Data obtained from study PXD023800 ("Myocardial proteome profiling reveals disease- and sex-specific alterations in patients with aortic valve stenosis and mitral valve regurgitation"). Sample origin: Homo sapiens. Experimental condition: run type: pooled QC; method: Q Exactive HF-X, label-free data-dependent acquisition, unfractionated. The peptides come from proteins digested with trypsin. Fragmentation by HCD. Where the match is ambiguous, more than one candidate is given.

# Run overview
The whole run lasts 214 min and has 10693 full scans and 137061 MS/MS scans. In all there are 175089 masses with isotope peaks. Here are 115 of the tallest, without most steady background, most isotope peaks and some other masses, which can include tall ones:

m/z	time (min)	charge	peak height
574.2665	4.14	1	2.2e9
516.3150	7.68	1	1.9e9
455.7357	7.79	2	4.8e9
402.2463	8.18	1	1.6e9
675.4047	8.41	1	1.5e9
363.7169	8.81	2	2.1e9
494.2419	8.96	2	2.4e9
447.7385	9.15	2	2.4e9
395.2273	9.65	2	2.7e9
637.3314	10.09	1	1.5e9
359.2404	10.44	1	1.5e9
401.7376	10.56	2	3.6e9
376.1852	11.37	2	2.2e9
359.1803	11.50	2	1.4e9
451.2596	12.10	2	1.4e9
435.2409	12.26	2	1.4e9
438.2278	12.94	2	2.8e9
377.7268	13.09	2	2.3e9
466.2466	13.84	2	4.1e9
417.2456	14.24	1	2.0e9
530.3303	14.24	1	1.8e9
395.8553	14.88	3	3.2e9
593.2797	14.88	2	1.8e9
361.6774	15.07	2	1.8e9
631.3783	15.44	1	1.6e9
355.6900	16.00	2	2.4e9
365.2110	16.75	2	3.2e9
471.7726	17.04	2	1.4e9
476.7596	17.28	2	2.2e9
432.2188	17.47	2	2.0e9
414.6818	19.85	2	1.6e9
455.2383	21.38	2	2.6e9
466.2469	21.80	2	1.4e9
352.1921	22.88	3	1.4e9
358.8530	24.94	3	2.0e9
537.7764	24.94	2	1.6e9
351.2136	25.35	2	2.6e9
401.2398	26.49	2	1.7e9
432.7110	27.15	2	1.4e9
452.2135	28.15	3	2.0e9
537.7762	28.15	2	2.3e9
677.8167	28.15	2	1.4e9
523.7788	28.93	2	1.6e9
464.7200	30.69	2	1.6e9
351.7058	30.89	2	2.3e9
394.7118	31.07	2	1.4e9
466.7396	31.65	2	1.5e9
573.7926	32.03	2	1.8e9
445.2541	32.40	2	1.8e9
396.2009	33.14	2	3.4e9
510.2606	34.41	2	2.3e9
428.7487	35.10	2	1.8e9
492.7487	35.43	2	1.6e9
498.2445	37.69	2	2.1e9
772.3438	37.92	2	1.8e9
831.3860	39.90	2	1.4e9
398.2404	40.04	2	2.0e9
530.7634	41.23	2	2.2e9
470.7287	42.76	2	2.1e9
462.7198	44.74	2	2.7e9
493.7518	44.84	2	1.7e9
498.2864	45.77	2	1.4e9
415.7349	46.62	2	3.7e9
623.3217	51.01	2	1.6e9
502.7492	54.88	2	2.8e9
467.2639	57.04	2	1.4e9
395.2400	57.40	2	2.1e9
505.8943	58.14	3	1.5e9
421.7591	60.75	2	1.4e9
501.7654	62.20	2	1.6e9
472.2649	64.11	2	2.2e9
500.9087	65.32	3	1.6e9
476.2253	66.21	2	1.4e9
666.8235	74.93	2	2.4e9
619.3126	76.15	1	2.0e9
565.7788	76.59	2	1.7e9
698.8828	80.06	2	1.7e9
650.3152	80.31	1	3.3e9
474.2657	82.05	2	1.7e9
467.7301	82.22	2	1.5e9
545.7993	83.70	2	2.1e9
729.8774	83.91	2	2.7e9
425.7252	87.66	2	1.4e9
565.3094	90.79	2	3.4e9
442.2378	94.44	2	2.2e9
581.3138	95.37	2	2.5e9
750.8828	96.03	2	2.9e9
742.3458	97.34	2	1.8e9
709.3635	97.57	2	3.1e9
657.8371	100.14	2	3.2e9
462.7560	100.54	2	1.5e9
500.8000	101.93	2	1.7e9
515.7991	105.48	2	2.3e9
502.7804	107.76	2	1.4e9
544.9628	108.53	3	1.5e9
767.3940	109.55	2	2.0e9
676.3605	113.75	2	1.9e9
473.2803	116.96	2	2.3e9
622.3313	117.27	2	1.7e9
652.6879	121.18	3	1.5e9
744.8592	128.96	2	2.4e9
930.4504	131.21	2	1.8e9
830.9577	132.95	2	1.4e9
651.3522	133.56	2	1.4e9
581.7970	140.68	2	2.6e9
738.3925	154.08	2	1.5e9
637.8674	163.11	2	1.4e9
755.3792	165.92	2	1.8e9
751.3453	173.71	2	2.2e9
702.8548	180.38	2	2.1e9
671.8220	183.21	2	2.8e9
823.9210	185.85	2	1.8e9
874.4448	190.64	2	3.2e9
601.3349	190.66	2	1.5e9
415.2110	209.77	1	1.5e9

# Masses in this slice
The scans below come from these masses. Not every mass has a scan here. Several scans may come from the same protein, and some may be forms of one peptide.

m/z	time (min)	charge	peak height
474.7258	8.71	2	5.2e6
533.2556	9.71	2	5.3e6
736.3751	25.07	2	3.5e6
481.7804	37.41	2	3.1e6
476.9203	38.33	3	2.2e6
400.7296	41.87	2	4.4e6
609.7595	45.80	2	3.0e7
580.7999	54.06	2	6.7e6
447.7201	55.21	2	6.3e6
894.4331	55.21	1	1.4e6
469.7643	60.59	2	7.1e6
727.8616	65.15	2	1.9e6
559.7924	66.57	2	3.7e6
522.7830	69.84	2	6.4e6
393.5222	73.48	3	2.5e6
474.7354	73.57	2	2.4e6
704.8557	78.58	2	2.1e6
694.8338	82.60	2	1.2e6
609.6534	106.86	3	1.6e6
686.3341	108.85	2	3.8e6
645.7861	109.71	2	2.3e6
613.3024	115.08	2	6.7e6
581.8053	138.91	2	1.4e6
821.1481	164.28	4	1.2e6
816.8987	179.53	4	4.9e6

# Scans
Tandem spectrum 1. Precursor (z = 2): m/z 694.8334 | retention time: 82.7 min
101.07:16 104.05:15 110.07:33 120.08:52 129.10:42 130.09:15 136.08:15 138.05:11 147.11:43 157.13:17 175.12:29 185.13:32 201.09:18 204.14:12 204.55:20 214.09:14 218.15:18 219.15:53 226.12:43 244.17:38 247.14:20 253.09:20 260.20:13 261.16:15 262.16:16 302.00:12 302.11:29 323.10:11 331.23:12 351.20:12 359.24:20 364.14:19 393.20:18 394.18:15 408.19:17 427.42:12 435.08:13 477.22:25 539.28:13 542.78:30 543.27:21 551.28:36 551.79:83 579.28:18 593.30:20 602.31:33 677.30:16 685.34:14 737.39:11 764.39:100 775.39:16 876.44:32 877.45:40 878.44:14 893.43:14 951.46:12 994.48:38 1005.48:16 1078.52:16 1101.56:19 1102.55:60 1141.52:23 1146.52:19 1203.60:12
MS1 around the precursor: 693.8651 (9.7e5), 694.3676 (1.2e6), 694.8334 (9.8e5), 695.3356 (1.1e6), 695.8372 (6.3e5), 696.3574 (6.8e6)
Candidates, best first:
1. VFM[+15.9949]TEPQSTFGK at M+1 0.99
Protein: Xin actin-binding repeat-containing protein 2 (XIRP2, A4UGR9)
What each peak is:
101.07 16 immonium Q
104.05 15 immonium M
110.07 33 none
120.08 52 immonium F
129.10 42 y1-H2O
130.09 15 y1-NH3
136.08 15 none
138.05 11 none
147.11 43 y1
157.13 17 none
175.12 29 none
185.13 32 none
201.09 18 none
204.14 12 y2
204.55 20 none
214.09 14 none
218.15 18 none
219.15 53 a2
226.12 43 none
244.17 38 none
247.14 20 b2
253.09 20 none
260.20 13 none
261.16 15 none
262.16 16 none
302.00 12 none
302.11 29 none
323.10 11 none
331.23 12 none
351.20 12 y3
359.24 20 none
364.14 19 none
393.20 18 none
394.18 15 b3
408.19 17 none
427.42 12 none
435.08 13 none
477.22 25 b4-H2O
539.28 13 y5
542.78 30 none
543.27 21 none
551.28 36 none
551.79 83 none
579.28 18 none
593.30 20 none
602.31 33 none
677.30 16 none
685.34 14 p-H2O²⁺
737.39 11 none
764.39 100 y7
775.39 16 none
876.44 32 none
877.45 40 none
878.44 14 none
893.43 14 y8
951.46 12 none
994.48 38 y9
1005.48 16 none
1078.52 16 none
1101.56 19 none
1102.55 60 none
1141.52 23 y10
1146.52 19 none
1203.60 12 none

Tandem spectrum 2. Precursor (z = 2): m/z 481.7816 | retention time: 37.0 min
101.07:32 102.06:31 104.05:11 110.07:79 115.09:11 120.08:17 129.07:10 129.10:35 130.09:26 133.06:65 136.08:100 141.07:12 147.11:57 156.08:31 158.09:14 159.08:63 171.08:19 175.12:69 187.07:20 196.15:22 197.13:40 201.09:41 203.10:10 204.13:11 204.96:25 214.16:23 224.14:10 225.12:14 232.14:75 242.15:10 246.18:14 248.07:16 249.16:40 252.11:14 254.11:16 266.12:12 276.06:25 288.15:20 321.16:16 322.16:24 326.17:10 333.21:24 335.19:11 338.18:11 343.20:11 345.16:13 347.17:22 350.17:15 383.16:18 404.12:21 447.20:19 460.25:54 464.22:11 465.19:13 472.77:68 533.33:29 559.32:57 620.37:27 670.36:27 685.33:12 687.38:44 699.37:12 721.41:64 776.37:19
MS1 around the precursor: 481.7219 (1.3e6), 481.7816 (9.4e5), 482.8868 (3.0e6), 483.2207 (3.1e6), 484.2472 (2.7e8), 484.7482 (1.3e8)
Candidates, best first:
1. QLTSTVSVK 0.99
Protein: Xin actin-binding repeat-containing protein 2 (XIRP2, A4UGR9)
What each peak is:
101.07 32 a1
102.06 31 none
104.05 11 none
110.07 79 none
115.09 11 none
120.08 17 none
129.07 10 none
129.10 35 y1-H2O
130.09 26 y1-NH3
133.06 65 none
136.08 100 none
141.07 12 none
147.11 57 y1
156.08 31 none
158.09 14 none
159.08 63 none
171.08 19 none
175.12 69 none
187.07 20 none
196.15 22 none
197.13 40 none
201.09 41 none
203.10 10 none
204.13 11 none
204.96 25 none
214.16 23 a2
224.14 10 b2-H2O
225.12 14 b2-NH3
232.14 75 none
242.15 10 b2
246.18 14 y2
248.07 16 none
249.16 40 none
252.11 14 none
254.11 16 none
266.12 12 none
276.06 25 none
288.15 20 none
321.16 16 none
322.16 24 none
326.17 10 b3-NH3
333.21 24 y3
335.19 11 none
338.18 11 none
343.20 11 b3
345.16 13 none
347.17 22 none
350.17 15 none
383.16 18 none
404.12 21 none
447.20 19 none
460.25 54 none
464.22 11 none
465.19 13 none
472.77 68 p-H2O²⁺
533.33 29 y5
559.32 57 none
620.37 27 y6
670.36 27 none
685.33 12 none
687.38 44 none
699.37 12 b7-H2O
721.41 64 y7
776.37 19 none

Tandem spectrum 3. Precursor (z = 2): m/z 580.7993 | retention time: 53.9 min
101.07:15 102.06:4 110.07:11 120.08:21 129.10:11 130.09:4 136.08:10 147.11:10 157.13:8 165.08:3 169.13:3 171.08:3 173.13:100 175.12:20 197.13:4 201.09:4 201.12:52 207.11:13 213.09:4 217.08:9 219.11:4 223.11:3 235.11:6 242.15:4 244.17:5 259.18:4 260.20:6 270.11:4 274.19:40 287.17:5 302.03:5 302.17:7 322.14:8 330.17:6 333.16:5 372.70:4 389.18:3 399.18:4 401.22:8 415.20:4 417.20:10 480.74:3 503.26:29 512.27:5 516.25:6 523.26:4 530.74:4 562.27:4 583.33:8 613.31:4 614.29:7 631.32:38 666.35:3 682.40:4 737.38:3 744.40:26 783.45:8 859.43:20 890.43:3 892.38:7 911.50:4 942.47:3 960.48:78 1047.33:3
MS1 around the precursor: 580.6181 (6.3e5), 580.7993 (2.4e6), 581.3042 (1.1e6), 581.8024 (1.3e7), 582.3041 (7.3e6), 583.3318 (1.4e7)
Candidates, best first:
1. TVTDIQGGDVR 0.99
Protein: Xin actin-binding repeat-containing protein 2 (XIRP2, A4UGR9)
What each peak is:
101.07 15 immonium Q
102.06 4 none
110.07 11 none
120.08 21 none
129.10 11 none
130.09 4 none
136.08 10 none
147.11 10 none
157.13 8 none
165.08 3 none
169.13 3 none
171.08 3 none
173.13 100 a2
175.12 20 y1
197.13 4 none
201.09 4 none
201.12 52 b2
207.11 13 none
213.09 4 none
217.08 9 int. TD
219.11 4 none
223.11 3 none
235.11 6 none
242.15 4 int. IQ
244.17 5 none
259.18 4 none
260.20 6 none
270.11 4 none
274.19 40 y2
287.17 5 none
302.03 5 none
302.17 7 b3
322.14 8 none
330.17 6 int. TDI
333.16 5 none
372.70 4 y7²⁺
389.18 3 none
399.18 4 b4-H2O
401.22 8 none
415.20 4 none
417.20 10 b4
480.74 3 y9²⁺
503.26 29 y5
512.27 5 b5-H2O
516.25 6 none
523.26 4 none
530.74 4 none
562.27 4 none
583.33 8 none
613.31 4 y6-H2O
614.29 7 y6-NH3
631.32 38 y6
666.35 3 none
682.40 4 none
737.38 3 none
744.40 26 y7
783.45 8 none
859.43 20 y8
890.43 3 none
892.38 7 none
911.50 4 none
942.47 3 y9-H2O
960.48 78 y9
1047.33 3 none

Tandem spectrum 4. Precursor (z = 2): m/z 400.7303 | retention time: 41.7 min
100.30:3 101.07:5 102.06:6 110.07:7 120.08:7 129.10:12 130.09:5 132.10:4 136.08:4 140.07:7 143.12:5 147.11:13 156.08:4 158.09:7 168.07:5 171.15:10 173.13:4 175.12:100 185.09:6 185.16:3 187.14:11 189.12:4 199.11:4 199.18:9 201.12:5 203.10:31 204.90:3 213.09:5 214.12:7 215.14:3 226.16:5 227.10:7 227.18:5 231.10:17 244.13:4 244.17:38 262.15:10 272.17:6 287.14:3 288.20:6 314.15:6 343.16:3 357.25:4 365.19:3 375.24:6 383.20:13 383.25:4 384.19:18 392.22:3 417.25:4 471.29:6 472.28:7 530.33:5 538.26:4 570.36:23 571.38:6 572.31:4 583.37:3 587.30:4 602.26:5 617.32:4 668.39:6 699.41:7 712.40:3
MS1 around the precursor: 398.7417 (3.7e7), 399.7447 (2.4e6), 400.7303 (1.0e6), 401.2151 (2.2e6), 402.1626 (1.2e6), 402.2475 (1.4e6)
Candidates, best first:
1. TEVNLPK 0.99
Protein: Xin actin-binding repeat-containing protein 2 (XIRP2, A4UGR9) (or a close relative)
What each peak is:
100.30 3 none
101.07 5 none
102.06 6 immonium E
110.07 7 none
120.08 7 none
129.10 12 y1-H2O
130.09 5 y1-NH3
132.10 4 none
136.08 4 none
140.07 7 none
143.12 5 none
147.11 13 y1
156.08 4 none
158.09 7 none
168.07 5 none
171.15 10 none
173.13 4 none
175.12 100 none
185.09 6 none
185.16 3 none
187.14 11 none
189.12 4 none
199.11 4 none
199.18 9 none
201.12 5 none
203.10 31 a2
204.90 3 none
213.09 5 b2-H2O
214.12 7 none
215.14 3 none
226.16 5 y2-H2O
227.10 7 none
227.18 5 none
231.10 17 b2
244.13 4 none
244.17 38 y2
262.15 10 none
272.17 6 none
287.14 3 none
288.20 6 none
314.15 6 none
343.16 3 int. EVN
357.25 4 y3
365.19 3 none
375.24 6 none
383.20 13 none
383.25 4 none
384.19 18 none
392.22 3 none
417.25 4 none
471.29 6 y4
472.28 7 none
530.33 5 none
538.26 4 none
570.36 23 y5
571.38 6 none
572.31 4 none
583.37 3 none
587.30 4 none
602.26 5 none
617.32 4 none
668.39 6 none
699.41 7 y6
712.40 3 none

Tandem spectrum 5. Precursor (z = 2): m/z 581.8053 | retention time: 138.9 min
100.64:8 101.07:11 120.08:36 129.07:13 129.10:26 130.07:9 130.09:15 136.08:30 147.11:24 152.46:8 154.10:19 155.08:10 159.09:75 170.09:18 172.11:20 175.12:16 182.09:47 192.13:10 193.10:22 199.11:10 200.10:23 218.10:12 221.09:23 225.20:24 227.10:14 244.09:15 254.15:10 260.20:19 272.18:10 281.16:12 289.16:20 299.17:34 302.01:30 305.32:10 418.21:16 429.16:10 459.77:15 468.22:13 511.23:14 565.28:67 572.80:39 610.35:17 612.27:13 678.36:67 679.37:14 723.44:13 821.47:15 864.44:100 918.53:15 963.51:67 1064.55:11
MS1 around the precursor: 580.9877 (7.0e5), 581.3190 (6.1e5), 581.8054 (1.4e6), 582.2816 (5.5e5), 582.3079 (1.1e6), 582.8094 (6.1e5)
Candidates, best first:
1. QAVWLFENR 0.99
Protein: Xin actin-binding repeat-containing protein 2 (XIRP2, A4UGR9)
What each peak is:
100.64 8 none
101.07 11 a1
120.08 36 immonium F
129.07 13 none
129.10 26 none
130.07 9 none
130.09 15 none
136.08 30 none
147.11 24 none
152.46 8 none
154.10 19 none
155.08 10 none
159.09 75 immonium W
170.09 18 none
172.11 20 a2
175.12 16 y1
182.09 47 b2-H2O
192.13 10 none
193.10 22 none
199.11 10 none
200.10 23 b2
218.10 12 none
221.09 23 none
225.20 24 none
227.10 14 none
244.09 15 int. EN
254.15 10 none
260.20 19 none
272.18 10 none
281.16 12 b3-H2O
289.16 20 y2
299.17 34 b3
302.01 30 none
305.32 10 none
418.21 16 y3
429.16 10 none
459.77 15 none
468.22 13 b4-NH3
511.23 14 none
565.28 67 y4
572.80 39 p-H2O²⁺
610.35 17 none
612.27 13 none
678.36 67 y5
679.37 14 none
723.44 13 none
821.47 15 none
864.44 100 y6
918.53 15 none
963.51 67 y7
1064.55 11 none

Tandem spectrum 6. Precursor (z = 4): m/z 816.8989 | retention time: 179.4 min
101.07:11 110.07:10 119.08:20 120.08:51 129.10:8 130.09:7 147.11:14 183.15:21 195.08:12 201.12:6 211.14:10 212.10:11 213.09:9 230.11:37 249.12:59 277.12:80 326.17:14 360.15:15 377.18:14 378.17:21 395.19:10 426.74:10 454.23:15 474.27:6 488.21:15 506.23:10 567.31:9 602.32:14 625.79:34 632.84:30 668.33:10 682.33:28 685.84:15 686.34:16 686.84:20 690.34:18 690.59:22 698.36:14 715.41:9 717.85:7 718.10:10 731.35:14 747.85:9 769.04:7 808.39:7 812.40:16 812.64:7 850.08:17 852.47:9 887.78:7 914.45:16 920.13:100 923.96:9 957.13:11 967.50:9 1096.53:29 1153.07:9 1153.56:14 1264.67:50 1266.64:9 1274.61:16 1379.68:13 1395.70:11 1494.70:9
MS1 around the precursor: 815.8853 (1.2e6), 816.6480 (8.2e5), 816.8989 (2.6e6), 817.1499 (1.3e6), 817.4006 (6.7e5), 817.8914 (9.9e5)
Candidates, best first:
1. FETQPLDQISEESHNIMPSIDHIQGGNVK at M+1 0.99
Protein: Xin actin-binding repeat-containing protein 2 (XIRP2, A4UGR9)
What each peak is:
101.07 11 immonium Q
110.07 10 immonium H
119.08 20 none
120.08 51 immonium F
129.10 8 y1-H2O
130.09 7 y1-NH3
147.11 14 y1
183.15 21 int. PL-CO
195.08 12 none
201.12 6 int. IS
211.14 10 int. PL
212.10 11 int. TQ-H2O
213.09 9 none
230.11 37 int. TQ
249.12 59 a2
277.12 80 b2
326.17 14 int. PLD
360.15 15 b3-H2O
377.18 14 none
378.17 21 b3
395.19 10 none
426.74 10 y8²⁺
454.23 15 int. QPLD
474.27 6 y5
488.21 15 b4-H2O
506.23 10 b4
567.31 9 int. PLDQI
602.32 14 y6
625.79 34 none
632.84 30 y12²⁺
668.33 10 none
682.33 28 none
685.84 15 none
686.34 16 none
686.84 20 none
690.34 18 none
690.59 22 none
698.36 14 y13²⁺
715.41 9 y7
717.85 7 none
718.10 10 none
731.35 14 y20³⁺
747.85 9 none
769.04 7 y21³⁺
808.39 7 none
812.40 16 p-NH3⁴⁺
812.64 7 none
850.08 17 y23³⁺
852.47 9 y8
887.78 7 y24³⁺
914.45 16 none
920.13 100 y25³⁺
923.96 9 y17²⁺
957.13 11 none
967.50 9 y9
1096.53 29 y20²⁺
1153.07 9 y21²⁺
1153.56 14 none
1264.67 50 y12
1266.64 9 none
1274.61 16 y23²⁺
1379.68 13 y25²⁺
1395.70 11 y13
1494.70 9 none

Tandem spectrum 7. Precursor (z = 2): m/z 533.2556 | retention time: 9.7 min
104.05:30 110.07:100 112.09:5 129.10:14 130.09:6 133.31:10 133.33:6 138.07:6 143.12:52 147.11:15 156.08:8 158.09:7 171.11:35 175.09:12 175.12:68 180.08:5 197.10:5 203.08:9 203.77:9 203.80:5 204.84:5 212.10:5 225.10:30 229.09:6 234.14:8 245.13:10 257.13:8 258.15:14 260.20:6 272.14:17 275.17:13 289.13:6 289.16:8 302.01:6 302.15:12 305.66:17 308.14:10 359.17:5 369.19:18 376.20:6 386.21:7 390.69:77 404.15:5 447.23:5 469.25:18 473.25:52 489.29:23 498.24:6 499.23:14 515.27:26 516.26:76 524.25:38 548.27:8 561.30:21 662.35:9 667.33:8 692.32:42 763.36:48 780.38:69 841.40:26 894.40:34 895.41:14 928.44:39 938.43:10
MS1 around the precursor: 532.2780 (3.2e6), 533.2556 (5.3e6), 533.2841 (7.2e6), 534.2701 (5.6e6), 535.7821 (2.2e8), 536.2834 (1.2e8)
Candidates, best first:
1. AVMAGSSGEQK at M+1 0.99
Protein: Xin actin-binding repeat-containing protein 2 (XIRP2, A4UGR9)
What each peak is:
104.05 30 immonium M
110.07 100 none
112.09 5 none
129.10 14 y1-H2O
130.09 6 y1-NH3
133.31 10 none
133.33 6 none
138.07 6 none
143.12 52 a2
147.11 15 y1
156.08 8 none
158.09 7 none
171.11 35 b2
175.09 12 none
175.12 68 none
180.08 5 none
197.10 5 none
203.08 9 none
203.77 9 none
203.80 5 none
204.84 5 none
212.10 5 none
225.10 30 none
229.09 6 none
234.14 8 none
245.13 10 none
257.13 8 none
258.15 14 y2-NH3
260.20 6 none
272.14 17 none
275.17 13 y2
289.13 6 none
289.16 8 none
302.01 6 none
302.15 12 b3
305.66 17 none
308.14 10 none
359.17 5 int. VMAG
369.19 18 none
376.20 6 none
386.21 7 none
390.69 77 none
404.15 5 none
447.23 5 none
469.25 18 none
473.25 52 none
489.29 23 none
498.24 6 none
499.23 14 b6-H2O
515.27 26 none
516.26 76 none
524.25 38 p-NH3²⁺
548.27 8 y5
561.30 21 none
662.35 9 none
667.33 8 none
692.32 42 y7
763.36 48 y8
780.38 69 none
841.40 26 none
894.40 34 y9
895.41 14 none
928.44 39 none
938.43 10 none

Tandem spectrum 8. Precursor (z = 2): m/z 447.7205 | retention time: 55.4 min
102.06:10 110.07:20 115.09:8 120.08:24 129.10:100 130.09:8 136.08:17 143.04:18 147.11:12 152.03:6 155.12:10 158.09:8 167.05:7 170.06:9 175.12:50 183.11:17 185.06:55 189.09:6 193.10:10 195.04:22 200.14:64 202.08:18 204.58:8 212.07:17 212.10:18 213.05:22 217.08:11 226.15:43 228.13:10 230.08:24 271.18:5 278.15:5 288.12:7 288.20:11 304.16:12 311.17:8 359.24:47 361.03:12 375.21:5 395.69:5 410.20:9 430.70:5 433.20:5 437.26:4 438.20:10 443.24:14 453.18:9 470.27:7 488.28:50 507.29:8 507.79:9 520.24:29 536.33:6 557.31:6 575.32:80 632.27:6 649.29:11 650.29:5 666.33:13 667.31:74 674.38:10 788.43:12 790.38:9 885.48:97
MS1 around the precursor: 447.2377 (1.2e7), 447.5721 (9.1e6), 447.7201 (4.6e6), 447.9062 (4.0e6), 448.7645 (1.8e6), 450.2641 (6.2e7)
Candidates, best first:
1. NLFSEER 0.99
Protein: Xin actin-binding repeat-containing protein 2 (XIRP2, A4UGR9)
What each peak is:
102.06 10 immonium E
110.07 20 none
115.09 8 none
120.08 24 immonium F
129.10 100 none
130.09 8 none
136.08 17 none
143.04 18 none
147.11 12 none
152.03 6 none
155.12 10 none
158.09 8 y1-NH3
167.05 7 none
170.06 9 none
175.12 50 y1
183.11 17 none
185.06 55 none
189.09 6 none
193.10 10 none
195.04 22 none
200.14 64 a2
202.08 18 none
204.58 8 none
212.07 17 none
212.10 18 none
213.05 22 none
217.08 11 none
226.15 43 none
228.13 10 b2
230.08 24 none
271.18 5 none
278.15 5 none
288.12 7 none
288.20 11 none
304.16 12 y2
311.17 8 none
359.24 47 none
361.03 12 none
375.21 5 b3
395.69 5 none
410.20 9 none
430.70 5 none
433.20 5 none
437.26 4 none
438.20 10 none
443.24 14 none
453.18 9 none
470.27 7 none
488.28 50 none
507.29 8 none
507.79 9 none
520.24 29 y4
536.33 6 none
557.31 6 none
575.32 80 none
632.27 6 none
649.29 11 y5-H2O
650.29 5 none
666.33 13 none
667.31 74 y5
674.38 10 none
788.43 12 none
790.38 9 none
885.48 97 none
Further peaks fit a co-eluting peptide: DNPKPNVSEALR (3+), giving 230.08 [b2], 288.20 [y2], 359.24 [y3], 488.28 [y4], 575.32 [y5], 666.33 [b6], 674.38 [y6], 788.43 [y7], 885.48 [y8]

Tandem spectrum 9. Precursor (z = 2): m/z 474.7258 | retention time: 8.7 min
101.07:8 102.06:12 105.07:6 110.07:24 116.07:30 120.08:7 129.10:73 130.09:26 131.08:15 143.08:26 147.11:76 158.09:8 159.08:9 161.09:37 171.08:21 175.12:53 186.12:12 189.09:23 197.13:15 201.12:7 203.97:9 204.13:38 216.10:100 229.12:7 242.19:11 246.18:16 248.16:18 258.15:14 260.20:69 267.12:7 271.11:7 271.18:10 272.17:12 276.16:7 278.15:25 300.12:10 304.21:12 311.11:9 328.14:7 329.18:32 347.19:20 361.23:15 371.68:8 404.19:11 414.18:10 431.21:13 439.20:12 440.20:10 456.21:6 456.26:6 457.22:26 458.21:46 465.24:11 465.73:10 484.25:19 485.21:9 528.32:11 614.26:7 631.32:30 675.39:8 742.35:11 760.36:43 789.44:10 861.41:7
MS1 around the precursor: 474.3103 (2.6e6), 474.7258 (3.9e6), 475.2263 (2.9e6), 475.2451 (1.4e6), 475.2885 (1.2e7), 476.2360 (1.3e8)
Candidates, best first:
1. STEFHAEK 0.99
Protein: Xin actin-binding repeat-containing protein 2 (XIRP2, A4UGR9)
What each peak is:
101.07 8 none
102.06 12 immonium E
105.07 6 none
110.07 24 immonium H
116.07 30 none
120.08 7 immonium F
129.10 73 y1-H2O
130.09 26 y1-NH3
131.08 15 none
143.08 26 none
147.11 76 y1
158.09 8 none
159.08 9 none
161.09 37 a2
171.08 21 b2-H2O
175.12 53 none
186.12 12 none
189.09 23 b2
197.13 15 none
201.12 7 none
203.97 9 none
204.13 38 none
216.10 100 none
229.12 7 none
242.19 11 none
246.18 16 none
248.16 18 none
258.15 14 y2-H2O
260.20 69 none
267.12 7 none
271.11 7 none
271.18 10 none
272.17 12 none
276.16 7 y2
278.15 25 none
300.12 10 b3-H2O
304.21 12 none
311.11 9 none
328.14 7 none
329.18 32 y3-H2O
347.19 20 y3
361.23 15 none
371.68 8 y6-H2O²⁺
404.19 11 none
414.18 10 int. EFH
431.21 13 y7²⁺
439.20 12 none
440.20 10 none
456.21 6 none
456.26 6 none
457.22 26 none
458.21 46 none
465.24 11 none
465.73 10 none
484.25 19 y4
485.21 9 none
528.32 11 none
614.26 7 none
631.32 30 y5
675.39 8 none
742.35 11 y6-H2O
760.36 43 y6
789.44 10 none
861.41 7 y7

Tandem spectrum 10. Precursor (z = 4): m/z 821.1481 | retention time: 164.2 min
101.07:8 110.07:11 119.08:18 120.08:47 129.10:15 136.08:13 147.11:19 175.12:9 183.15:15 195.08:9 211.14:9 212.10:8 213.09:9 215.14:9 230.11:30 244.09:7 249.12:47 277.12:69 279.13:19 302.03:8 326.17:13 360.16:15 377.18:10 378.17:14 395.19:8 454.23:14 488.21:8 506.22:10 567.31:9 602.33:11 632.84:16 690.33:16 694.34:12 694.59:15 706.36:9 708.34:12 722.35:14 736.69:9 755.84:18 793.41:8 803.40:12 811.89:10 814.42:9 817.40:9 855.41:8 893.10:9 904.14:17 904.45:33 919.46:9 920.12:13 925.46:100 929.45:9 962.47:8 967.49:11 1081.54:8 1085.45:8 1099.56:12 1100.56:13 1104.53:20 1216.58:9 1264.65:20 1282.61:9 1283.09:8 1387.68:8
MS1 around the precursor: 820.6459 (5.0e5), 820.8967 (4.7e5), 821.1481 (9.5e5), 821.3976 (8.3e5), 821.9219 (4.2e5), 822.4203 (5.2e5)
Candidates, best first:
1. FETQPLDQISEESHNIM[+15.9949]PSIDHIQGGNVK at M+2 0.90
Protein: Xin actin-binding repeat-containing protein 2 (XIRP2, A4UGR9)
What each peak is:
101.07 8 immonium Q
110.07 11 immonium H
119.08 18 none
120.08 47 immonium F
129.10 15 y1-H2O
136.08 13 none
147.11 19 y1
175.12 9 none
183.15 15 int. PL-CO
195.08 9 none
211.14 9 int. PL
212.10 8 int. TQ-H2O
213.09 9 none
215.14 9 none
230.11 30 int. TQ
244.09 7 int. DQ
249.12 47 a2
277.12 69 b2
279.13 19 none
302.03 8 none
326.17 13 int. PLD
360.16 15 b3-H2O
377.18 10 none
378.17 14 b3
395.19 8 none
454.23 14 int. QPLD
488.21 8 b4-H2O
506.22 10 b4
567.31 9 int. PLDQI
602.33 11 y6
632.84 16 y12²⁺
690.33 16 none
694.34 12 none
694.59 15 none
706.36 9 y13²⁺
708.34 12 none
722.35 14 none
736.69 9 y20³⁺
755.84 18 none
793.41 8 none
803.40 12 none
811.89 10 none
814.42 9 none
817.40 9 none
855.41 8 y23³⁺
893.10 9 y24³⁺
904.14 17 none
904.45 33 none
919.46 9 none
920.12 13 none
925.46 100 y25³⁺
929.45 9 none
962.47 8 none
967.49 11 y9
1081.54 8 none
1085.45 8 none
1099.56 12 none
1100.56 13 none
1104.53 20 y20²⁺
1216.58 9 y22-NH3²⁺
1264.65 20 y12
1282.61 9 y23²⁺
1283.09 8 b22²⁺
1387.68 8 y25²⁺

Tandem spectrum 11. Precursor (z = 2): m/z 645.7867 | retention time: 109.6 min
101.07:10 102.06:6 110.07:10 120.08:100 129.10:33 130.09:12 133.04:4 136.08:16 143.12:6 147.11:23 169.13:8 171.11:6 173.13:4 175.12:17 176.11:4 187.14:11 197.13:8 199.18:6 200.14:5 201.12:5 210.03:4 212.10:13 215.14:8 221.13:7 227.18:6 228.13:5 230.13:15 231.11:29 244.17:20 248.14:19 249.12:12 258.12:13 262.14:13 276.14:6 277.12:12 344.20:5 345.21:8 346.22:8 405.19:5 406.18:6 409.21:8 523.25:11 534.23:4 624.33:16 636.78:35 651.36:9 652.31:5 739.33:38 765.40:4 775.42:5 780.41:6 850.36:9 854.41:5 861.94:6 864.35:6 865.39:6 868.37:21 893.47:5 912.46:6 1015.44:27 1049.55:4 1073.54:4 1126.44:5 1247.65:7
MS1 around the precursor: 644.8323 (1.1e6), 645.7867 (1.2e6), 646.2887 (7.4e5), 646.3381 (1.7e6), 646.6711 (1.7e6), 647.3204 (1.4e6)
Candidates, best first:
1. QFFESENFDK 0.99
Protein: Xin actin-binding repeat-containing protein 2 (XIRP2, A4UGR9)
What each peak is:
101.07 10 a1
102.06 6 immonium E
110.07 10 none
120.08 100 immonium F
129.10 33 y1-H2O
130.09 12 y1-NH3
133.04 4 none
136.08 16 none
143.12 6 none
147.11 23 y1
169.13 8 none
171.11 6 none
173.13 4 none
175.12 17 none
176.11 4 none
187.14 11 none
197.13 8 none
199.18 6 none
200.14 5 none
201.12 5 none
210.03 4 none
212.10 13 none
215.14 8 none
221.13 7 none
227.18 6 none
228.13 5 none
230.13 15 none
231.11 29 none
244.17 20 none
248.14 19 a2
249.12 12 int. FE-CO
258.12 13 b2-H2O
262.14 13 y2
276.14 6 b2
277.12 12 int. FE
344.20 5 none
345.21 8 none
346.22 8 none
405.19 5 b3-H2O
406.18 6 b3-NH3
409.21 8 y3
523.25 11 y4
534.23 4 b4-H2O
624.33 16 none
636.78 35 p-H2O²⁺
651.36 9 none
652.31 5 none
739.33 38 y6
765.40 4 none
775.42 5 none
780.41 6 none
850.36 9 y7-H2O
854.41 5 none
861.94 6 none
864.35 6 b7-H2O
865.39 6 none
868.37 21 y7
893.47 5 none
912.46 6 none
1015.44 27 y8
1049.55 4 none
1073.54 4 none
1126.44 5 b9-H2O
1247.65 7 none

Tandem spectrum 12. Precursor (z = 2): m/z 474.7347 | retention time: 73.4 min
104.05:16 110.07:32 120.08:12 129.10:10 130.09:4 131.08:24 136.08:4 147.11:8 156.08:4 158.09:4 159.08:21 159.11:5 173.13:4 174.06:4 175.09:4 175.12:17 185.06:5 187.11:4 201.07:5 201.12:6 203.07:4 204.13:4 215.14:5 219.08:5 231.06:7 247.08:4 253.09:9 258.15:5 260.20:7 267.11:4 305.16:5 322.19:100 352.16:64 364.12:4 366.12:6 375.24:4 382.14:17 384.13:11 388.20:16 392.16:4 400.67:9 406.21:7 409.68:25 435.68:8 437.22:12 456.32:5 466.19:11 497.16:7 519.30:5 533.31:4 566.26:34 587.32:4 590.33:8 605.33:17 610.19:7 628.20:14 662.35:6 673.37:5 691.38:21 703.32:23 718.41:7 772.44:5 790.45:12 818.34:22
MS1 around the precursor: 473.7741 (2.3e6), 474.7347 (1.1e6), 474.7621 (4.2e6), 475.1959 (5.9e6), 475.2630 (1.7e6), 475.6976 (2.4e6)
Candidates, best first:
1. DDLETSLR 0.70
Protein: Xin actin-binding repeat-containing protein 2 (XIRP2, A4UGR9), if the peptide is right
What each peak is:
104.05 16 none
110.07 32 none
120.08 12 none
129.10 10 none
130.09 4 none
131.08 24 none
136.08 4 none
147.11 8 none
156.08 4 none
158.09 4 y1-NH3
159.08 21 none
159.11 5 none
173.13 4 none
174.06 4 none
175.09 4 none
175.12 17 y1
185.06 5 none
187.11 4 none
201.07 5 none
201.12 6 none
203.07 4 a2
204.13 4 none
215.14 5 none
219.08 5 none
231.06 7 b2
247.08 4 none
253.09 9 none
258.15 5 none
260.20 7 none
267.11 4 none
305.16 5 none
322.19 100 none
352.16 64 none
364.12 4 none
366.12 6 none
375.24 4 y3
382.14 17 none
384.13 11 none
388.20 16 none
392.16 4 none
400.67 9 none
406.21 7 none
409.68 25 none
435.68 8 none
437.22 12 none
456.32 5 none
466.19 11 none
497.16 7 none
519.30 5 none
533.31 4 none
566.26 34 none
587.32 4 y5-H2O
590.33 8 none
605.33 17 y5
610.19 7 none
628.20 14 none
662.35 6 none
673.37 5 none
691.38 21 none
703.32 23 none
718.41 7 y6
772.44 5 none
790.45 12 none
818.34 22 none

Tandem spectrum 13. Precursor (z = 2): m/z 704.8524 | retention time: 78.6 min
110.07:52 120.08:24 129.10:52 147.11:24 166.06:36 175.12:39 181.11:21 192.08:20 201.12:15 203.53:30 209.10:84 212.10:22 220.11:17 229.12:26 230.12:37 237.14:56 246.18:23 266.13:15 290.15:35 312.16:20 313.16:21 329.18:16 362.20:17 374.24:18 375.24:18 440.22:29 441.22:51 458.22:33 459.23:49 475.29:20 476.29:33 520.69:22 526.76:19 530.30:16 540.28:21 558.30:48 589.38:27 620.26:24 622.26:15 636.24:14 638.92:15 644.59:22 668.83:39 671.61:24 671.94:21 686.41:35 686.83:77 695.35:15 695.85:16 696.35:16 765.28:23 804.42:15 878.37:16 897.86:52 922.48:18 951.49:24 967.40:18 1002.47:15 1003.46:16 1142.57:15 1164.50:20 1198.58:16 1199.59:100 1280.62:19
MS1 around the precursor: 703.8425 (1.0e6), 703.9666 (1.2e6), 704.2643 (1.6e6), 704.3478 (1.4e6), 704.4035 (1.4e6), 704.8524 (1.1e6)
Candidates, best first:
1. KDDVFNSIQSAGK 0.90
Protein: Xin actin-binding repeat-containing protein 2 (XIRP2, A4UGR9)
What each peak is:
110.07 52 none
120.08 24 immonium F
129.10 52 y1-H2O
147.11 24 y1
166.06 36 none
175.12 39 none
181.11 21 none
192.08 20 none
201.12 15 none
203.53 30 none
209.10 84 none
212.10 22 none
220.11 17 none
229.12 26 none
230.12 37 none
237.14 56 none
246.18 23 none
266.13 15 none
290.15 35 none
312.16 20 none
313.16 21 none
329.18 16 none
362.20 17 y4
374.24 18 none
375.24 18 none
440.22 29 b4-H2O
441.22 51 none
458.22 33 b4
459.23 49 none
475.29 20 none
476.29 33 none
520.69 22 none
526.76 19 none
530.30 16 none
540.28 21 none
558.30 48 none
589.38 27 none
620.26 24 none
622.26 15 none
636.24 14 none
638.92 15 none
644.59 22 none
668.83 39 none
671.61 24 none
671.94 21 none
686.41 35 none
686.83 77 none
695.35 15 none
695.85 16 p-H2O²⁺
696.35 16 p-NH3²⁺
765.28 23 none
804.42 15 y8
878.37 16 none
897.86 52 none
922.48 18 none
951.49 24 y9
967.40 18 none
1002.47 15 none
1003.46 16 none
1142.57 15 none
1164.50 20 none
1198.58 16 none
1199.59 100 none
1280.62 19 y12

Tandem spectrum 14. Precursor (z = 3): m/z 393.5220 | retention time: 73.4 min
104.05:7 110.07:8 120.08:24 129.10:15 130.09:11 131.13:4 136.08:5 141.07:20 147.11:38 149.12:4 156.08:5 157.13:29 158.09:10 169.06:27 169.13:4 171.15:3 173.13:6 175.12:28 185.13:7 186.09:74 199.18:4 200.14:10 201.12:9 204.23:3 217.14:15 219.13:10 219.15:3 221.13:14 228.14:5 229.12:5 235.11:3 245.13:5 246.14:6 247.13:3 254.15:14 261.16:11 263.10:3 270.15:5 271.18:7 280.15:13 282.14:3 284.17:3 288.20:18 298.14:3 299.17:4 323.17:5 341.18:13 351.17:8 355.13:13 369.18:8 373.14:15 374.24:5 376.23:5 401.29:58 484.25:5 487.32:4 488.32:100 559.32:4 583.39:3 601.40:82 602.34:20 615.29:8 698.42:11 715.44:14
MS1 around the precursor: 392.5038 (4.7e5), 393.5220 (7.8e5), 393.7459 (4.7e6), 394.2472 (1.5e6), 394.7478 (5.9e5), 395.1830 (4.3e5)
Candidates, best first:
1. TFDSIMEAHK 0.90
Protein: Xin actin-binding repeat-containing protein 2 (XIRP2, A4UGR9)
What each peak is:
104.05 7 immonium M
110.07 8 immonium H
120.08 24 immonium F
129.10 15 y1-H2O
130.09 11 y1-NH3
131.13 4 none
136.08 5 none
141.07 20 none
147.11 38 y1
149.12 4 none
156.08 5 none
157.13 29 none
158.09 10 none
169.06 27 none
169.13 4 none
171.15 3 none
173.13 6 none
175.12 28 none
185.13 7 none
186.09 74 none
199.18 4 none
200.14 10 none
201.12 9 none
204.23 3 none
217.14 15 none
219.13 10 none
219.15 3 none
221.13 14 a2
228.14 5 none
229.12 5 none
235.11 3 none
245.13 5 none
246.14 6 none
247.13 3 none
254.15 14 none
261.16 11 none
263.10 3 none
270.15 5 none
271.18 7 none
280.15 13 none
282.14 3 none
284.17 3 y2
288.20 18 none
298.14 3 none
299.17 4 none
323.17 5 none
341.18 13 none
351.17 8 none
355.13 13 none
369.18 8 none
373.14 15 none
374.24 5 none
376.23 5 none
401.29 58 none
484.25 5 y4
487.32 4 none
488.32 100 none
559.32 4 none
583.39 3 none
601.40 82 none
602.34 20 none
615.29 8 y5
698.42 11 none
715.44 14 none

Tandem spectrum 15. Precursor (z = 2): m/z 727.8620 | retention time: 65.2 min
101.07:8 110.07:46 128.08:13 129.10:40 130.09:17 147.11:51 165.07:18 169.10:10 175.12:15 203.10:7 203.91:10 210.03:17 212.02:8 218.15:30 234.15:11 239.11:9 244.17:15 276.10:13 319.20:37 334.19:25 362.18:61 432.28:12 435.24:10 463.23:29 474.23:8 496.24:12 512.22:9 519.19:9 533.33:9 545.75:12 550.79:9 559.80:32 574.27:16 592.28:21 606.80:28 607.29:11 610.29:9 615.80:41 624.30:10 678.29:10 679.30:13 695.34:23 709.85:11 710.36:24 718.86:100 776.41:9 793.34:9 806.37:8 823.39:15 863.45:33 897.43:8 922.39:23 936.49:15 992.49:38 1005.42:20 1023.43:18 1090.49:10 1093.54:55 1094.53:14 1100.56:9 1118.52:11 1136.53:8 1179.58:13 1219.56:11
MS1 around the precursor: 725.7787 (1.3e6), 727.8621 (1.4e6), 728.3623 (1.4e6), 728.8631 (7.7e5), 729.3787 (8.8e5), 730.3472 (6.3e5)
Candidates, best first:
1. [-17.0265]-QLHTESNETLTAK 0.99
Protein: Xin actin-binding repeat-containing protein 2 (XIRP2, A4UGR9)
What each peak is:
101.07 8 immonium Q
110.07 46 immonium H
128.08 13 none
129.10 40 y1-H2O
130.09 17 y1-NH3
147.11 51 y1
165.07 18 none
169.10 10 none
175.12 15 none
203.10 7 none
203.91 10 none
210.03 17 none
212.02 8 none
218.15 30 y2
234.15 11 none
239.11 9 int. HT
244.17 15 none
276.10 13 none
319.20 37 y3
334.19 25 a3
362.18 61 b3
432.28 12 y4
435.24 10 a4
463.23 29 b4
474.23 8 none
496.24 12 none
512.22 9 b9²⁺
519.19 9 none
533.33 9 y5
545.75 12 none
550.79 9 none
559.80 32 none
574.27 16 b5-H2O
592.28 21 b5
606.80 28 y11-H2O²⁺
607.29 11 y11-NH3²⁺
610.29 9 b11-H2O²⁺
615.80 41 y11²⁺
624.30 10 none
678.29 10 none
679.30 13 b6
695.34 23 none
709.85 11 none
710.36 24 none
718.86 100 p-H2O²⁺
776.41 9 none
793.34 9 b7
806.37 8 none
823.39 15 none
863.45 33 y8
897.43 8 none
922.39 23 b8
936.49 15 none
992.49 38 y9
1005.42 20 b9-H2O
1023.43 18 b9
1090.49 10 none
1093.54 55 y10
1094.53 14 none
1100.56 9 none
1118.52 11 b10-H2O
1136.53 8 b10
1179.58 13 none
1219.56 11 b11-H2O

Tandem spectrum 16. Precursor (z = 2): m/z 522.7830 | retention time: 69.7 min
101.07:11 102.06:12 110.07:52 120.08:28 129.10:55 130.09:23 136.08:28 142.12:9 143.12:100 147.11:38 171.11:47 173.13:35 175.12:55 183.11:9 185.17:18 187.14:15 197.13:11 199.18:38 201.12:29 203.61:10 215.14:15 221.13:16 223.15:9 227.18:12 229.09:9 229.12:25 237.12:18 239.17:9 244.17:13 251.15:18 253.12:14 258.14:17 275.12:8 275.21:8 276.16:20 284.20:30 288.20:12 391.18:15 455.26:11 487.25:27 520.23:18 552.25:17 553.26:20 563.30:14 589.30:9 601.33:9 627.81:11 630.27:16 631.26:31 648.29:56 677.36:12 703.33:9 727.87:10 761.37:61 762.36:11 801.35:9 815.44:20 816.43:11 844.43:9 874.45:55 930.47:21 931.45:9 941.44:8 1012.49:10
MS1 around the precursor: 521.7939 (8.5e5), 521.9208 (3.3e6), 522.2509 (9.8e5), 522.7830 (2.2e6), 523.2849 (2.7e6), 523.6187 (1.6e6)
Candidates, best first:
1. GILIQEDEK 0.99
Protein: Xin actin-binding repeat-containing protein 2 (XIRP2, A4UGR9)
What each peak is:
101.07 11 immonium Q
102.06 12 immonium E
110.07 52 none
120.08 28 none
129.10 55 y1-H2O
130.09 23 y1-NH3
136.08 28 none
142.12 9 none
143.12 100 a2
147.11 38 y1
171.11 47 b2
173.13 35 none
175.12 55 none
183.11 9 none
185.17 18 none
187.14 15 none
197.13 11 none
199.18 38 none
201.12 29 none
203.61 10 none
215.14 15 none
221.13 16 none
223.15 9 none
227.18 12 none
229.09 9 none
229.12 25 none
237.12 18 none
239.17 9 none
244.17 13 none
251.15 18 none
253.12 14 none
258.14 17 y2-H2O
275.12 8 none
275.21 8 none
276.16 20 y2
284.20 30 b3
288.20 12 none
391.18 15 y3
455.26 11 none
487.25 27 none
520.23 18 y4
552.25 17 none
553.26 20 none
563.30 14 none
589.30 9 none
601.33 9 none
627.81 11 none
630.27 16 y5-H2O
631.26 31 y5-NH3
648.29 56 y5
677.36 12 none
703.33 9 none
727.87 10 none
761.37 61 y6
762.36 11 none
801.35 9 none
815.44 20 none
816.43 11 none
844.43 9 none
874.45 55 y7
930.47 21 none
931.45 9 none
941.44 8 none
1012.49 10 none

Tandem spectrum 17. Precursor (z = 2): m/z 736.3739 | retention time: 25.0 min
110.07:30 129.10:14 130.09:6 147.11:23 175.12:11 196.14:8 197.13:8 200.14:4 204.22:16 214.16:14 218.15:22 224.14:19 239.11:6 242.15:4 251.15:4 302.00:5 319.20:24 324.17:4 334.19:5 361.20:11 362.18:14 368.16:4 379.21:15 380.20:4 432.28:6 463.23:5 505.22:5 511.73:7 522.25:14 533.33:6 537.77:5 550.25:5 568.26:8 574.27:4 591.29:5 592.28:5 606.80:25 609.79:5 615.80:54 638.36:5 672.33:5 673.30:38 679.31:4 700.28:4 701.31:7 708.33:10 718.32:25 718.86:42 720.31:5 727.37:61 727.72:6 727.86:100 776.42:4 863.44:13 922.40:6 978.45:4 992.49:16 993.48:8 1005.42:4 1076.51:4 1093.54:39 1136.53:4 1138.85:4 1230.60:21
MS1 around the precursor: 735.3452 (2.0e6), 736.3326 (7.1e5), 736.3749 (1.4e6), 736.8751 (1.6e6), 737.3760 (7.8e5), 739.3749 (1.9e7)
Against scan 15, the neutral mass is about 17.02 Da heavier. Shared peaks include scan 15's y2, y3, y4, y5, y8, y9, y10 and y11²⁺. Moved by the same mass: scan 15's b3 to 379.21.
Candidates, best first:
1. QLHTESNETLTAK 0.99
Protein: Xin actin-binding repeat-containing protein 2 (XIRP2, A4UGR9)
What each peak is:
110.07 30 immonium H
129.10 14 y1-H2O
130.09 6 y1-NH3
147.11 23 y1
175.12 11 none
196.14 8 none
197.13 8 none
200.14 4 y2-H2O
204.22 16 none
214.16 14 a2
218.15 22 y2
224.14 19 b2-H2O
239.11 6 int. HT
242.15 4 b2
251.15 4 int. LH
302.00 5 none
319.20 24 y3
324.17 4 none
334.19 5 none
361.20 11 b3-H2O
362.18 14 b3-NH3
368.16 4 int. HTE
379.21 15 b3
380.20 4 none
432.28 6 y4
463.23 5 b4-NH3
505.22 5 none
511.73 7 b9-H2O²⁺
522.25 14 none
533.33 6 y5
537.77 5 none
550.25 5 none
568.26 8 none
574.27 4 none
591.29 5 b5-H2O
592.28 5 b5-NH3
606.80 25 y11-H2O²⁺
609.79 5 none
615.80 54 y11²⁺
638.36 5 none
672.33 5 none
673.30 38 none
679.31 4 b6-NH3
700.28 4 none
701.31 7 none
708.33 10 none
718.32 25 none
718.86 42 none
720.31 5 none
727.37 61 p-H2O²⁺
727.72 6 none
727.86 100 p-NH3²⁺
776.42 4 y7
863.44 13 y8
922.40 6 b8-NH3
978.45 4 none
992.49 16 y9
993.48 8 none
1005.42 4 none
1076.51 4 y10-NH3
1093.54 39 y10
1136.53 4 b10-NH3
1138.85 4 none
1230.60 21 y11

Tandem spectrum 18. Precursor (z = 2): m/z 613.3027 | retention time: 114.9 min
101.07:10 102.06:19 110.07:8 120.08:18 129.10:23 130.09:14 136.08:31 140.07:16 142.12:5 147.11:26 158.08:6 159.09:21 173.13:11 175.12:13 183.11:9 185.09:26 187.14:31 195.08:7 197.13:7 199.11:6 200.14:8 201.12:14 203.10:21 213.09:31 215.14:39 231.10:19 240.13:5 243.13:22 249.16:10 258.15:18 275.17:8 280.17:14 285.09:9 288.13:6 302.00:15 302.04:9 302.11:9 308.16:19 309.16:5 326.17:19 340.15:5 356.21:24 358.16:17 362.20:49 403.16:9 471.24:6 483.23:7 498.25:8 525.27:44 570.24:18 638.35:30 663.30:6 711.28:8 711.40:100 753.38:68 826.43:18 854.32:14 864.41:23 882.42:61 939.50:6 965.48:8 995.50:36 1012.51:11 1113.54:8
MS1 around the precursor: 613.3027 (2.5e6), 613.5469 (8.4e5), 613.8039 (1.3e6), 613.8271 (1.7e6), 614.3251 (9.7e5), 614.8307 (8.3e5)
Candidates, best first:
1. ETLEDLYSQK 0.99
Protein: Xin actin-binding repeat-containing protein 2 (XIRP2, A4UGR9)
What each peak is:
101.07 10 immonium Q
102.06 19 a1
110.07 8 none
120.08 18 none
129.10 23 y1-H2O
130.09 14 y1-NH3
136.08 31 immonium Y
140.07 16 none
142.12 5 none
147.11 26 y1
158.08 6 none
159.09 21 none
173.13 11 none
175.12 13 none
183.11 9 none
185.09 26 none
187.14 31 int. TL-CO
195.08 7 none
197.13 7 int. TL-H2O
199.11 6 none
200.14 8 none
201.12 14 none
203.10 21 a2
213.09 31 b2-H2O
215.14 39 int. TL
231.10 19 b2
240.13 5 none
243.13 22 int. LE
249.16 10 none
258.15 18 y2-NH3
275.17 8 y2
280.17 14 none
285.09 9 none
288.13 6 none
302.00 15 none
302.04 9 none
302.11 9 none
308.16 19 none
309.16 5 none
326.17 19 b3-H2O
340.15 5 int. LED-H2O
356.21 24 none
358.16 17 int. LED
362.20 49 y3
403.16 9 none
471.24 6 int. LEDL
483.23 7 none
498.25 8 y8²⁺
525.27 44 y4
570.24 18 b5-H2O
638.35 30 y5
663.30 6 none
711.28 8 none
711.40 100 none
753.38 68 y6
826.43 18 none
854.32 14 none
864.41 23 none
882.42 61 y7
939.50 6 none
965.48 8 none
995.50 36 y8
1012.51 11 none
1113.54 8 none

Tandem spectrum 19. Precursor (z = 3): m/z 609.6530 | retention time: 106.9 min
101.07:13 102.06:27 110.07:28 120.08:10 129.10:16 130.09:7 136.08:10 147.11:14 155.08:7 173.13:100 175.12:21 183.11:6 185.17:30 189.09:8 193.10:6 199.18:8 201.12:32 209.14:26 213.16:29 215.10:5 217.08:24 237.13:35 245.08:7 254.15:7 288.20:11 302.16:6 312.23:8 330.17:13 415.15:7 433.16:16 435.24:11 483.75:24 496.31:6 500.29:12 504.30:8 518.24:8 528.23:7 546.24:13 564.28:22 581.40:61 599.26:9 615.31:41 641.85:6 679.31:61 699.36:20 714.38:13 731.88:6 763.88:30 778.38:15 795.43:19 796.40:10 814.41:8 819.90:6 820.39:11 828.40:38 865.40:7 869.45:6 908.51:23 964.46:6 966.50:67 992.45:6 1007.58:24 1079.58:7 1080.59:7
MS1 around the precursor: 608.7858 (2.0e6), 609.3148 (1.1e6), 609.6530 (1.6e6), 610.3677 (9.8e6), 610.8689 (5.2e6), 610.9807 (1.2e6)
Candidates, best first:
1. TVSETDIIPGDVHNTVK at M+2 0.90
Protein: Xin actin-binding repeat-containing protein 2 (XIRP2, A4UGR9)
What each peak is:
101.07 13 none
102.06 27 immonium E
110.07 28 immonium H
120.08 10 none
129.10 16 y1-H2O
130.09 7 y1-NH3
136.08 10 none
147.11 14 y1
155.08 7 none
173.13 100 a2
175.12 21 none
183.11 6 b2-H2O
185.17 30 none
189.09 8 none
193.10 6 none
199.18 8 none
201.12 32 b2
209.14 26 none
213.16 29 none
215.10 5 none
217.08 24 none
237.13 35 none
245.08 7 none
254.15 7 none
288.20 11 none
302.16 6 none
312.23 8 none
330.17 13 int. TDI
415.15 7 none
433.16 16 int. SETD
435.24 11 none
483.75 24 y9²⁺
496.31 6 none
500.29 12 none
504.30 8 none
518.24 8 b5
528.23 7 none
546.24 13 none
564.28 22 none
581.40 61 none
599.26 9 none
615.31 41 none
641.85 6 none
679.31 61 none
699.36 20 none
714.38 13 none
731.88 6 none
763.88 30 none
778.38 15 none
795.43 19 none
796.40 10 none
814.41 8 none
819.90 6 none
820.39 11 none
828.40 38 none
865.40 7 none
869.45 6 y8
908.51 23 none
964.46 6 none
966.50 67 y9
992.45 6 none
1007.58 24 none
1079.58 7 y10
1080.59 7 y10 iso1

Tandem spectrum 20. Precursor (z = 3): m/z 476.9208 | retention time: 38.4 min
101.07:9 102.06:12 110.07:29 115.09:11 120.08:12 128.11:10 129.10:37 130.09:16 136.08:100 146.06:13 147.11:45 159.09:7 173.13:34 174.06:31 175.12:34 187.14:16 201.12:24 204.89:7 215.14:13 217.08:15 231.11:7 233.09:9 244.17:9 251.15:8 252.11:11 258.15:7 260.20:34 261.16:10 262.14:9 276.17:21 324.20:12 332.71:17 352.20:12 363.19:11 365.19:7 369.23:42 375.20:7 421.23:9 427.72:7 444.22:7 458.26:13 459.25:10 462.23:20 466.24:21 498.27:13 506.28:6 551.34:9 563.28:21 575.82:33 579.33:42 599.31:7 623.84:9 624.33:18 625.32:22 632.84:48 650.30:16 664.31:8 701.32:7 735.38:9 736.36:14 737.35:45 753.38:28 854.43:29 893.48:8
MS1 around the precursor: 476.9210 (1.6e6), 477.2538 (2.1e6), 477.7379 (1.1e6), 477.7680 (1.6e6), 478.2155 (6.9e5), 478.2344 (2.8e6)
Candidates, best first:
1. TIHNLLSSTSNNK 0.99
Protein: Xin actin-binding repeat-containing protein 2 (XIRP2, A4UGR9)
What each peak is:
101.07 9 none
102.06 12 none
110.07 29 immonium H
115.09 11 none
120.08 12 none
128.11 10 none
129.10 37 y1-H2O
130.09 16 y1-NH3
136.08 100 none
146.06 13 none
147.11 45 y1
159.09 7 none
173.13 34 none
174.06 31 none
175.12 34 none
187.14 16 a2
201.12 24 none
204.89 7 none
215.14 13 b2
217.08 15 none
231.11 7 none
233.09 9 none
244.17 9 none
251.15 8 none
252.11 11 none
258.15 7 none
260.20 34 none
261.16 10 y2
262.14 9 none
276.17 21 none
324.20 12 a3
332.71 17 none
352.20 12 b3
363.19 11 none
365.19 7 int. IHN
369.23 42 none
375.20 7 y3
421.23 9 none
427.72 7 none
444.22 7 none
458.26 13 none
459.25 10 none
462.23 20 y4
466.24 21 b4
498.27 13 none
506.28 6 none
551.34 9 a5
563.28 21 y5
575.82 33 none
579.33 42 b5
599.31 7 none
623.84 9 none
624.33 18 none
625.32 22 none
632.84 48 none
650.30 16 none
664.31 8 none
701.32 7 none
735.38 9 none
736.36 14 none
737.35 45 y7
753.38 28 none
854.43 29 none
893.48 8 none

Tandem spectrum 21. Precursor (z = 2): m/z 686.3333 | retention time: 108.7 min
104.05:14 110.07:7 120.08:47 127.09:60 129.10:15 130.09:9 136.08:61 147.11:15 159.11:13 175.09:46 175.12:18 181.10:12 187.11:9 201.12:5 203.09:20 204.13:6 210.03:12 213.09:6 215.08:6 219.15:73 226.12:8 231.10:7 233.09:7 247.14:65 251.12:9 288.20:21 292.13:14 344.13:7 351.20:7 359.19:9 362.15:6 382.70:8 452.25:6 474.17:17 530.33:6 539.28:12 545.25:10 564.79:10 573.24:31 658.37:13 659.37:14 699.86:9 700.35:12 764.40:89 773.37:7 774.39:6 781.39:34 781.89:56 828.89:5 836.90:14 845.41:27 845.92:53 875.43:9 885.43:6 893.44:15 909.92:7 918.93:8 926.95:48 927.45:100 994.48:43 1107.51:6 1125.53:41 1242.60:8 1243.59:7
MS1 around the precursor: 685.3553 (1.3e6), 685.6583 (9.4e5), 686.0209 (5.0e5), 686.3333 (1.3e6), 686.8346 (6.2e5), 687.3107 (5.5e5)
Candidates, best first:
1. VFMTEPQSTFGK 0.99
Protein: Xin actin-binding repeat-containing protein 2 (XIRP2, A4UGR9)
What each peak is:
104.05 14 immonium M
110.07 7 none
120.08 47 immonium F
127.09 60 none
129.10 15 y1-H2O
130.09 9 y1-NH3
136.08 61 none
147.11 15 y1
159.11 13 none
175.09 46 none
175.12 18 none
181.10 12 none
187.11 9 y2-NH3
201.12 5 none
203.09 20 none
204.13 6 y2
210.03 12 none
213.09 6 none
215.08 6 none
219.15 73 a2
226.12 8 none
231.10 7 none
233.09 7 none
247.14 65 b2
251.12 9 none
288.20 21 none
292.13 14 none
344.13 7 none
351.20 7 y3
359.19 9 none
362.15 6 none
382.70 8 y7²⁺
452.25 6 y4
474.17 17 none
530.33 6 none
539.28 12 y5
545.25 10 none
564.79 10 none
573.24 31 none
658.37 13 none
659.37 14 none
699.86 9 none
700.35 12 none
764.40 89 y7
773.37 7 none
774.39 6 none
781.39 34 none
781.89 56 none
828.89 5 none
836.90 14 none
845.41 27 none
845.92 53 none
875.43 9 y8-H2O
885.43 6 none
893.44 15 y8
909.92 7 none
918.93 8 none
926.95 48 none
927.45 100 none
994.48 43 y9
1107.51 6 y10-H2O
1125.53 41 y10
1242.60 8 none
1243.59 7 none

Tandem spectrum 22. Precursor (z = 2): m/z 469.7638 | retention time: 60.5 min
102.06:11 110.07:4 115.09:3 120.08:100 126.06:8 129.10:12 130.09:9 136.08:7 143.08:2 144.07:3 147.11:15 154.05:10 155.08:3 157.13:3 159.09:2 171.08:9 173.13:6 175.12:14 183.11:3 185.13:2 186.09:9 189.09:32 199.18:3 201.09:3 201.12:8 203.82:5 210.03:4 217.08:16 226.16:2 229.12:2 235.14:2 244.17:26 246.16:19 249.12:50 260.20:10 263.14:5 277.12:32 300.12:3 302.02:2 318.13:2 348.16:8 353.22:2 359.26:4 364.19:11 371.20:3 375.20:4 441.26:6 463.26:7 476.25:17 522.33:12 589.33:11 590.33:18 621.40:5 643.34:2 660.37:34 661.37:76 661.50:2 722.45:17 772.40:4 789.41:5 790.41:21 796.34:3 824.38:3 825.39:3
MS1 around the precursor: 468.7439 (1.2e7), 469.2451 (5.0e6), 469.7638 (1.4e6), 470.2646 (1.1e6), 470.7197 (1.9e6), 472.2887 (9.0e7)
Candidates, best first:
1. SETVYVIK 0.99
Protein: Xin actin-binding repeat-containing protein 2 (XIRP2, A4UGR9)
What each peak is:
102.06 11 immonium E
110.07 4 none
115.09 3 none
120.08 100 none
126.06 8 none
129.10 12 y1-H2O
130.09 9 y1-NH3
136.08 7 immonium Y
143.08 2 none
144.07 3 none
147.11 15 y1
154.05 10 none
155.08 3 none
157.13 3 none
159.09 2 none
171.08 9 none
173.13 6 none
175.12 14 none
183.11 3 none
185.13 2 none
186.09 9 none
189.09 32 a2
199.18 3 none
201.09 3 none
201.12 8 none
203.82 5 none
210.03 4 none
217.08 16 b2
226.16 2 none
229.12 2 none
235.14 2 none
244.17 26 none
246.16 19 none
249.12 50 none
260.20 10 y2
263.14 5 none
277.12 32 none
300.12 3 b3-H2O
302.02 2 none
318.13 2 b3
348.16 8 none
353.22 2 none
359.26 4 y3
364.19 11 none
371.20 3 none
375.20 4 none
441.26 6 none
463.26 7 none
476.25 17 none
522.33 12 y4
589.33 11 none
590.33 18 none
621.40 5 y5
643.34 2 none
660.37 34 none
661.37 76 none
661.50 2 none
722.45 17 y6
772.40 4 none
789.41 5 none
790.41 21 none
796.34 3 none
824.38 3 none
825.39 3 none

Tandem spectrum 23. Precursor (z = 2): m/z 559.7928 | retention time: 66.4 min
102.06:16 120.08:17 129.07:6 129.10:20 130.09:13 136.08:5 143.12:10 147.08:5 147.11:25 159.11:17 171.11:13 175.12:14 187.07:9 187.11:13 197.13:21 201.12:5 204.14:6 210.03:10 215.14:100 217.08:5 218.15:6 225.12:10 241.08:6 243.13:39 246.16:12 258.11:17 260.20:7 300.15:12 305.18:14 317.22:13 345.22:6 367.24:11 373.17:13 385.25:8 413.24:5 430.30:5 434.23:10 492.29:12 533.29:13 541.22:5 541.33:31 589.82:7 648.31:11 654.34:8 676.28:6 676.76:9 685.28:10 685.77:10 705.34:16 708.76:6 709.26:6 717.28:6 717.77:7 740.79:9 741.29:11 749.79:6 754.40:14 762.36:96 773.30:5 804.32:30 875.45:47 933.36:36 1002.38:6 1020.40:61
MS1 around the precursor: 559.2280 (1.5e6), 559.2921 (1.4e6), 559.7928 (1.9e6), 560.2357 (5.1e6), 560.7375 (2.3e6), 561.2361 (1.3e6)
Candidates, best first:
1. EIIGGDVEGTK at M+1 0.99
Protein: Xin actin-binding repeat-containing protein 2 (XIRP2, A4UGR9)
What each peak is:
102.06 16 a1
120.08 17 none
129.07 6 none
129.10 20 y1-H2O
130.09 13 y1-NH3
136.08 5 none
143.12 10 int. IG-CO
147.08 5 none
147.11 25 y1
159.11 17 none
171.11 13 int. IG
175.12 14 none
187.07 9 int. EG
187.11 13 none
197.13 21 none
201.12 5 none
204.14 6 none
210.03 10 none
215.14 100 a2
217.08 5 none
218.15 6 none
225.12 10 b2-H2O
241.08 6 none
243.13 39 b2
246.16 12 none
258.11 17 none
260.20 7 none
300.15 12 none
305.18 14 y3
317.22 13 none
345.22 6 none
367.24 11 none
373.17 13 y8-NH3²⁺
385.25 8 a4
413.24 5 b4
430.30 5 none
434.23 10 y4
492.29 12 none
533.29 13 y5
541.22 5 none
541.33 31 none
589.82 7 none
648.31 11 none
654.34 8 none
676.28 6 none
676.76 9 none
685.28 10 none
685.77 10 none
705.34 16 y7
708.76 6 none
709.26 6 none
717.28 6 none
717.77 7 none
740.79 9 none
741.29 11 none
749.79 6 none
754.40 14 none
762.36 96 y8
773.30 5 none
804.32 30 none
875.45 47 y9
933.36 36 none
1002.38 6 none
1020.40 61 none

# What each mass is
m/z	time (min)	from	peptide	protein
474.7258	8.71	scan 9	STEFHAEK	XIRP2
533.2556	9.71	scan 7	AVMAGSSGEQK at M+1	XIRP2
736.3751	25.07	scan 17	QLHTESNETLTAK	XIRP2
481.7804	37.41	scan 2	QLTSTVSVK	XIRP2
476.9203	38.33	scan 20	TIHNLLSSTSNNK	XIRP2
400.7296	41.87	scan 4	TEVNLPK	XIRP2 (or a close relative)
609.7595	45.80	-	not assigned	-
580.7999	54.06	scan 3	TVTDIQGGDVR	XIRP2
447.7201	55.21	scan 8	NLFSEER	XIRP2
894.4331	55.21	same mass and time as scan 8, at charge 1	NLFSEER	XIRP2
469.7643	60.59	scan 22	SETVYVIK	XIRP2
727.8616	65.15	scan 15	[-17.0265]-QLHTESNETLTAK	XIRP2
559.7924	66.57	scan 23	EIIGGDVEGTK at M+1	XIRP2
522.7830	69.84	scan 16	GILIQEDEK	XIRP2
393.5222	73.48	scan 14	TFDSIMEAHK	XIRP2
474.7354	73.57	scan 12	DDLETSLR (uncertain)	XIRP2, if the peptide is right
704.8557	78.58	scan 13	KDDVFNSIQSAGK	XIRP2
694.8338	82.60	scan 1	VFM[+15.9949]TEPQSTFGK at M+1	XIRP2
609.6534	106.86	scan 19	TVSETDIIPGDVHNTVK at M+2	XIRP2
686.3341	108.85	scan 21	VFMTEPQSTFGK	XIRP2
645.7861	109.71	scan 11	QFFESENFDK	XIRP2
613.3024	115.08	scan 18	ETLEDLYSQK	XIRP2
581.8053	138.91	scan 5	QAVWLFENR	XIRP2
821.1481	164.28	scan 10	FETQPLDQISEESHNIM[+15.9949]PSIDHIQGGNVK at M+2	XIRP2
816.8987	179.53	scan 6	FETQPLDQISEESHNIMPSIDHIQGGNVK at M+1	XIRP2

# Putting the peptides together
- Scans 1, 2, 3, 4, 5, 6, 7, 8, 9, 10, 11, 13, 14, 15, 16, 17, 18, 19, 20, 21, 22 and 23: 19 peptides of Xin actin-binding repeat-containing protein 2 (XIRP2, A4UGR9). These scans cover residues 1088-1098, 1190-1197, 1216-1244, 1248-1257, 1314-1332, 1379-1388, 1469-1476, 1490-1496, 1501-1509, 1541-1553, 1585-1597, 1604-1614, 1627-1655, 1776-1786, 1839-1845, 1907-1915 and 1932-1944 of its 3374 residues. 1 of the peptides could also come from a close relative. Scan 12 may belong here too.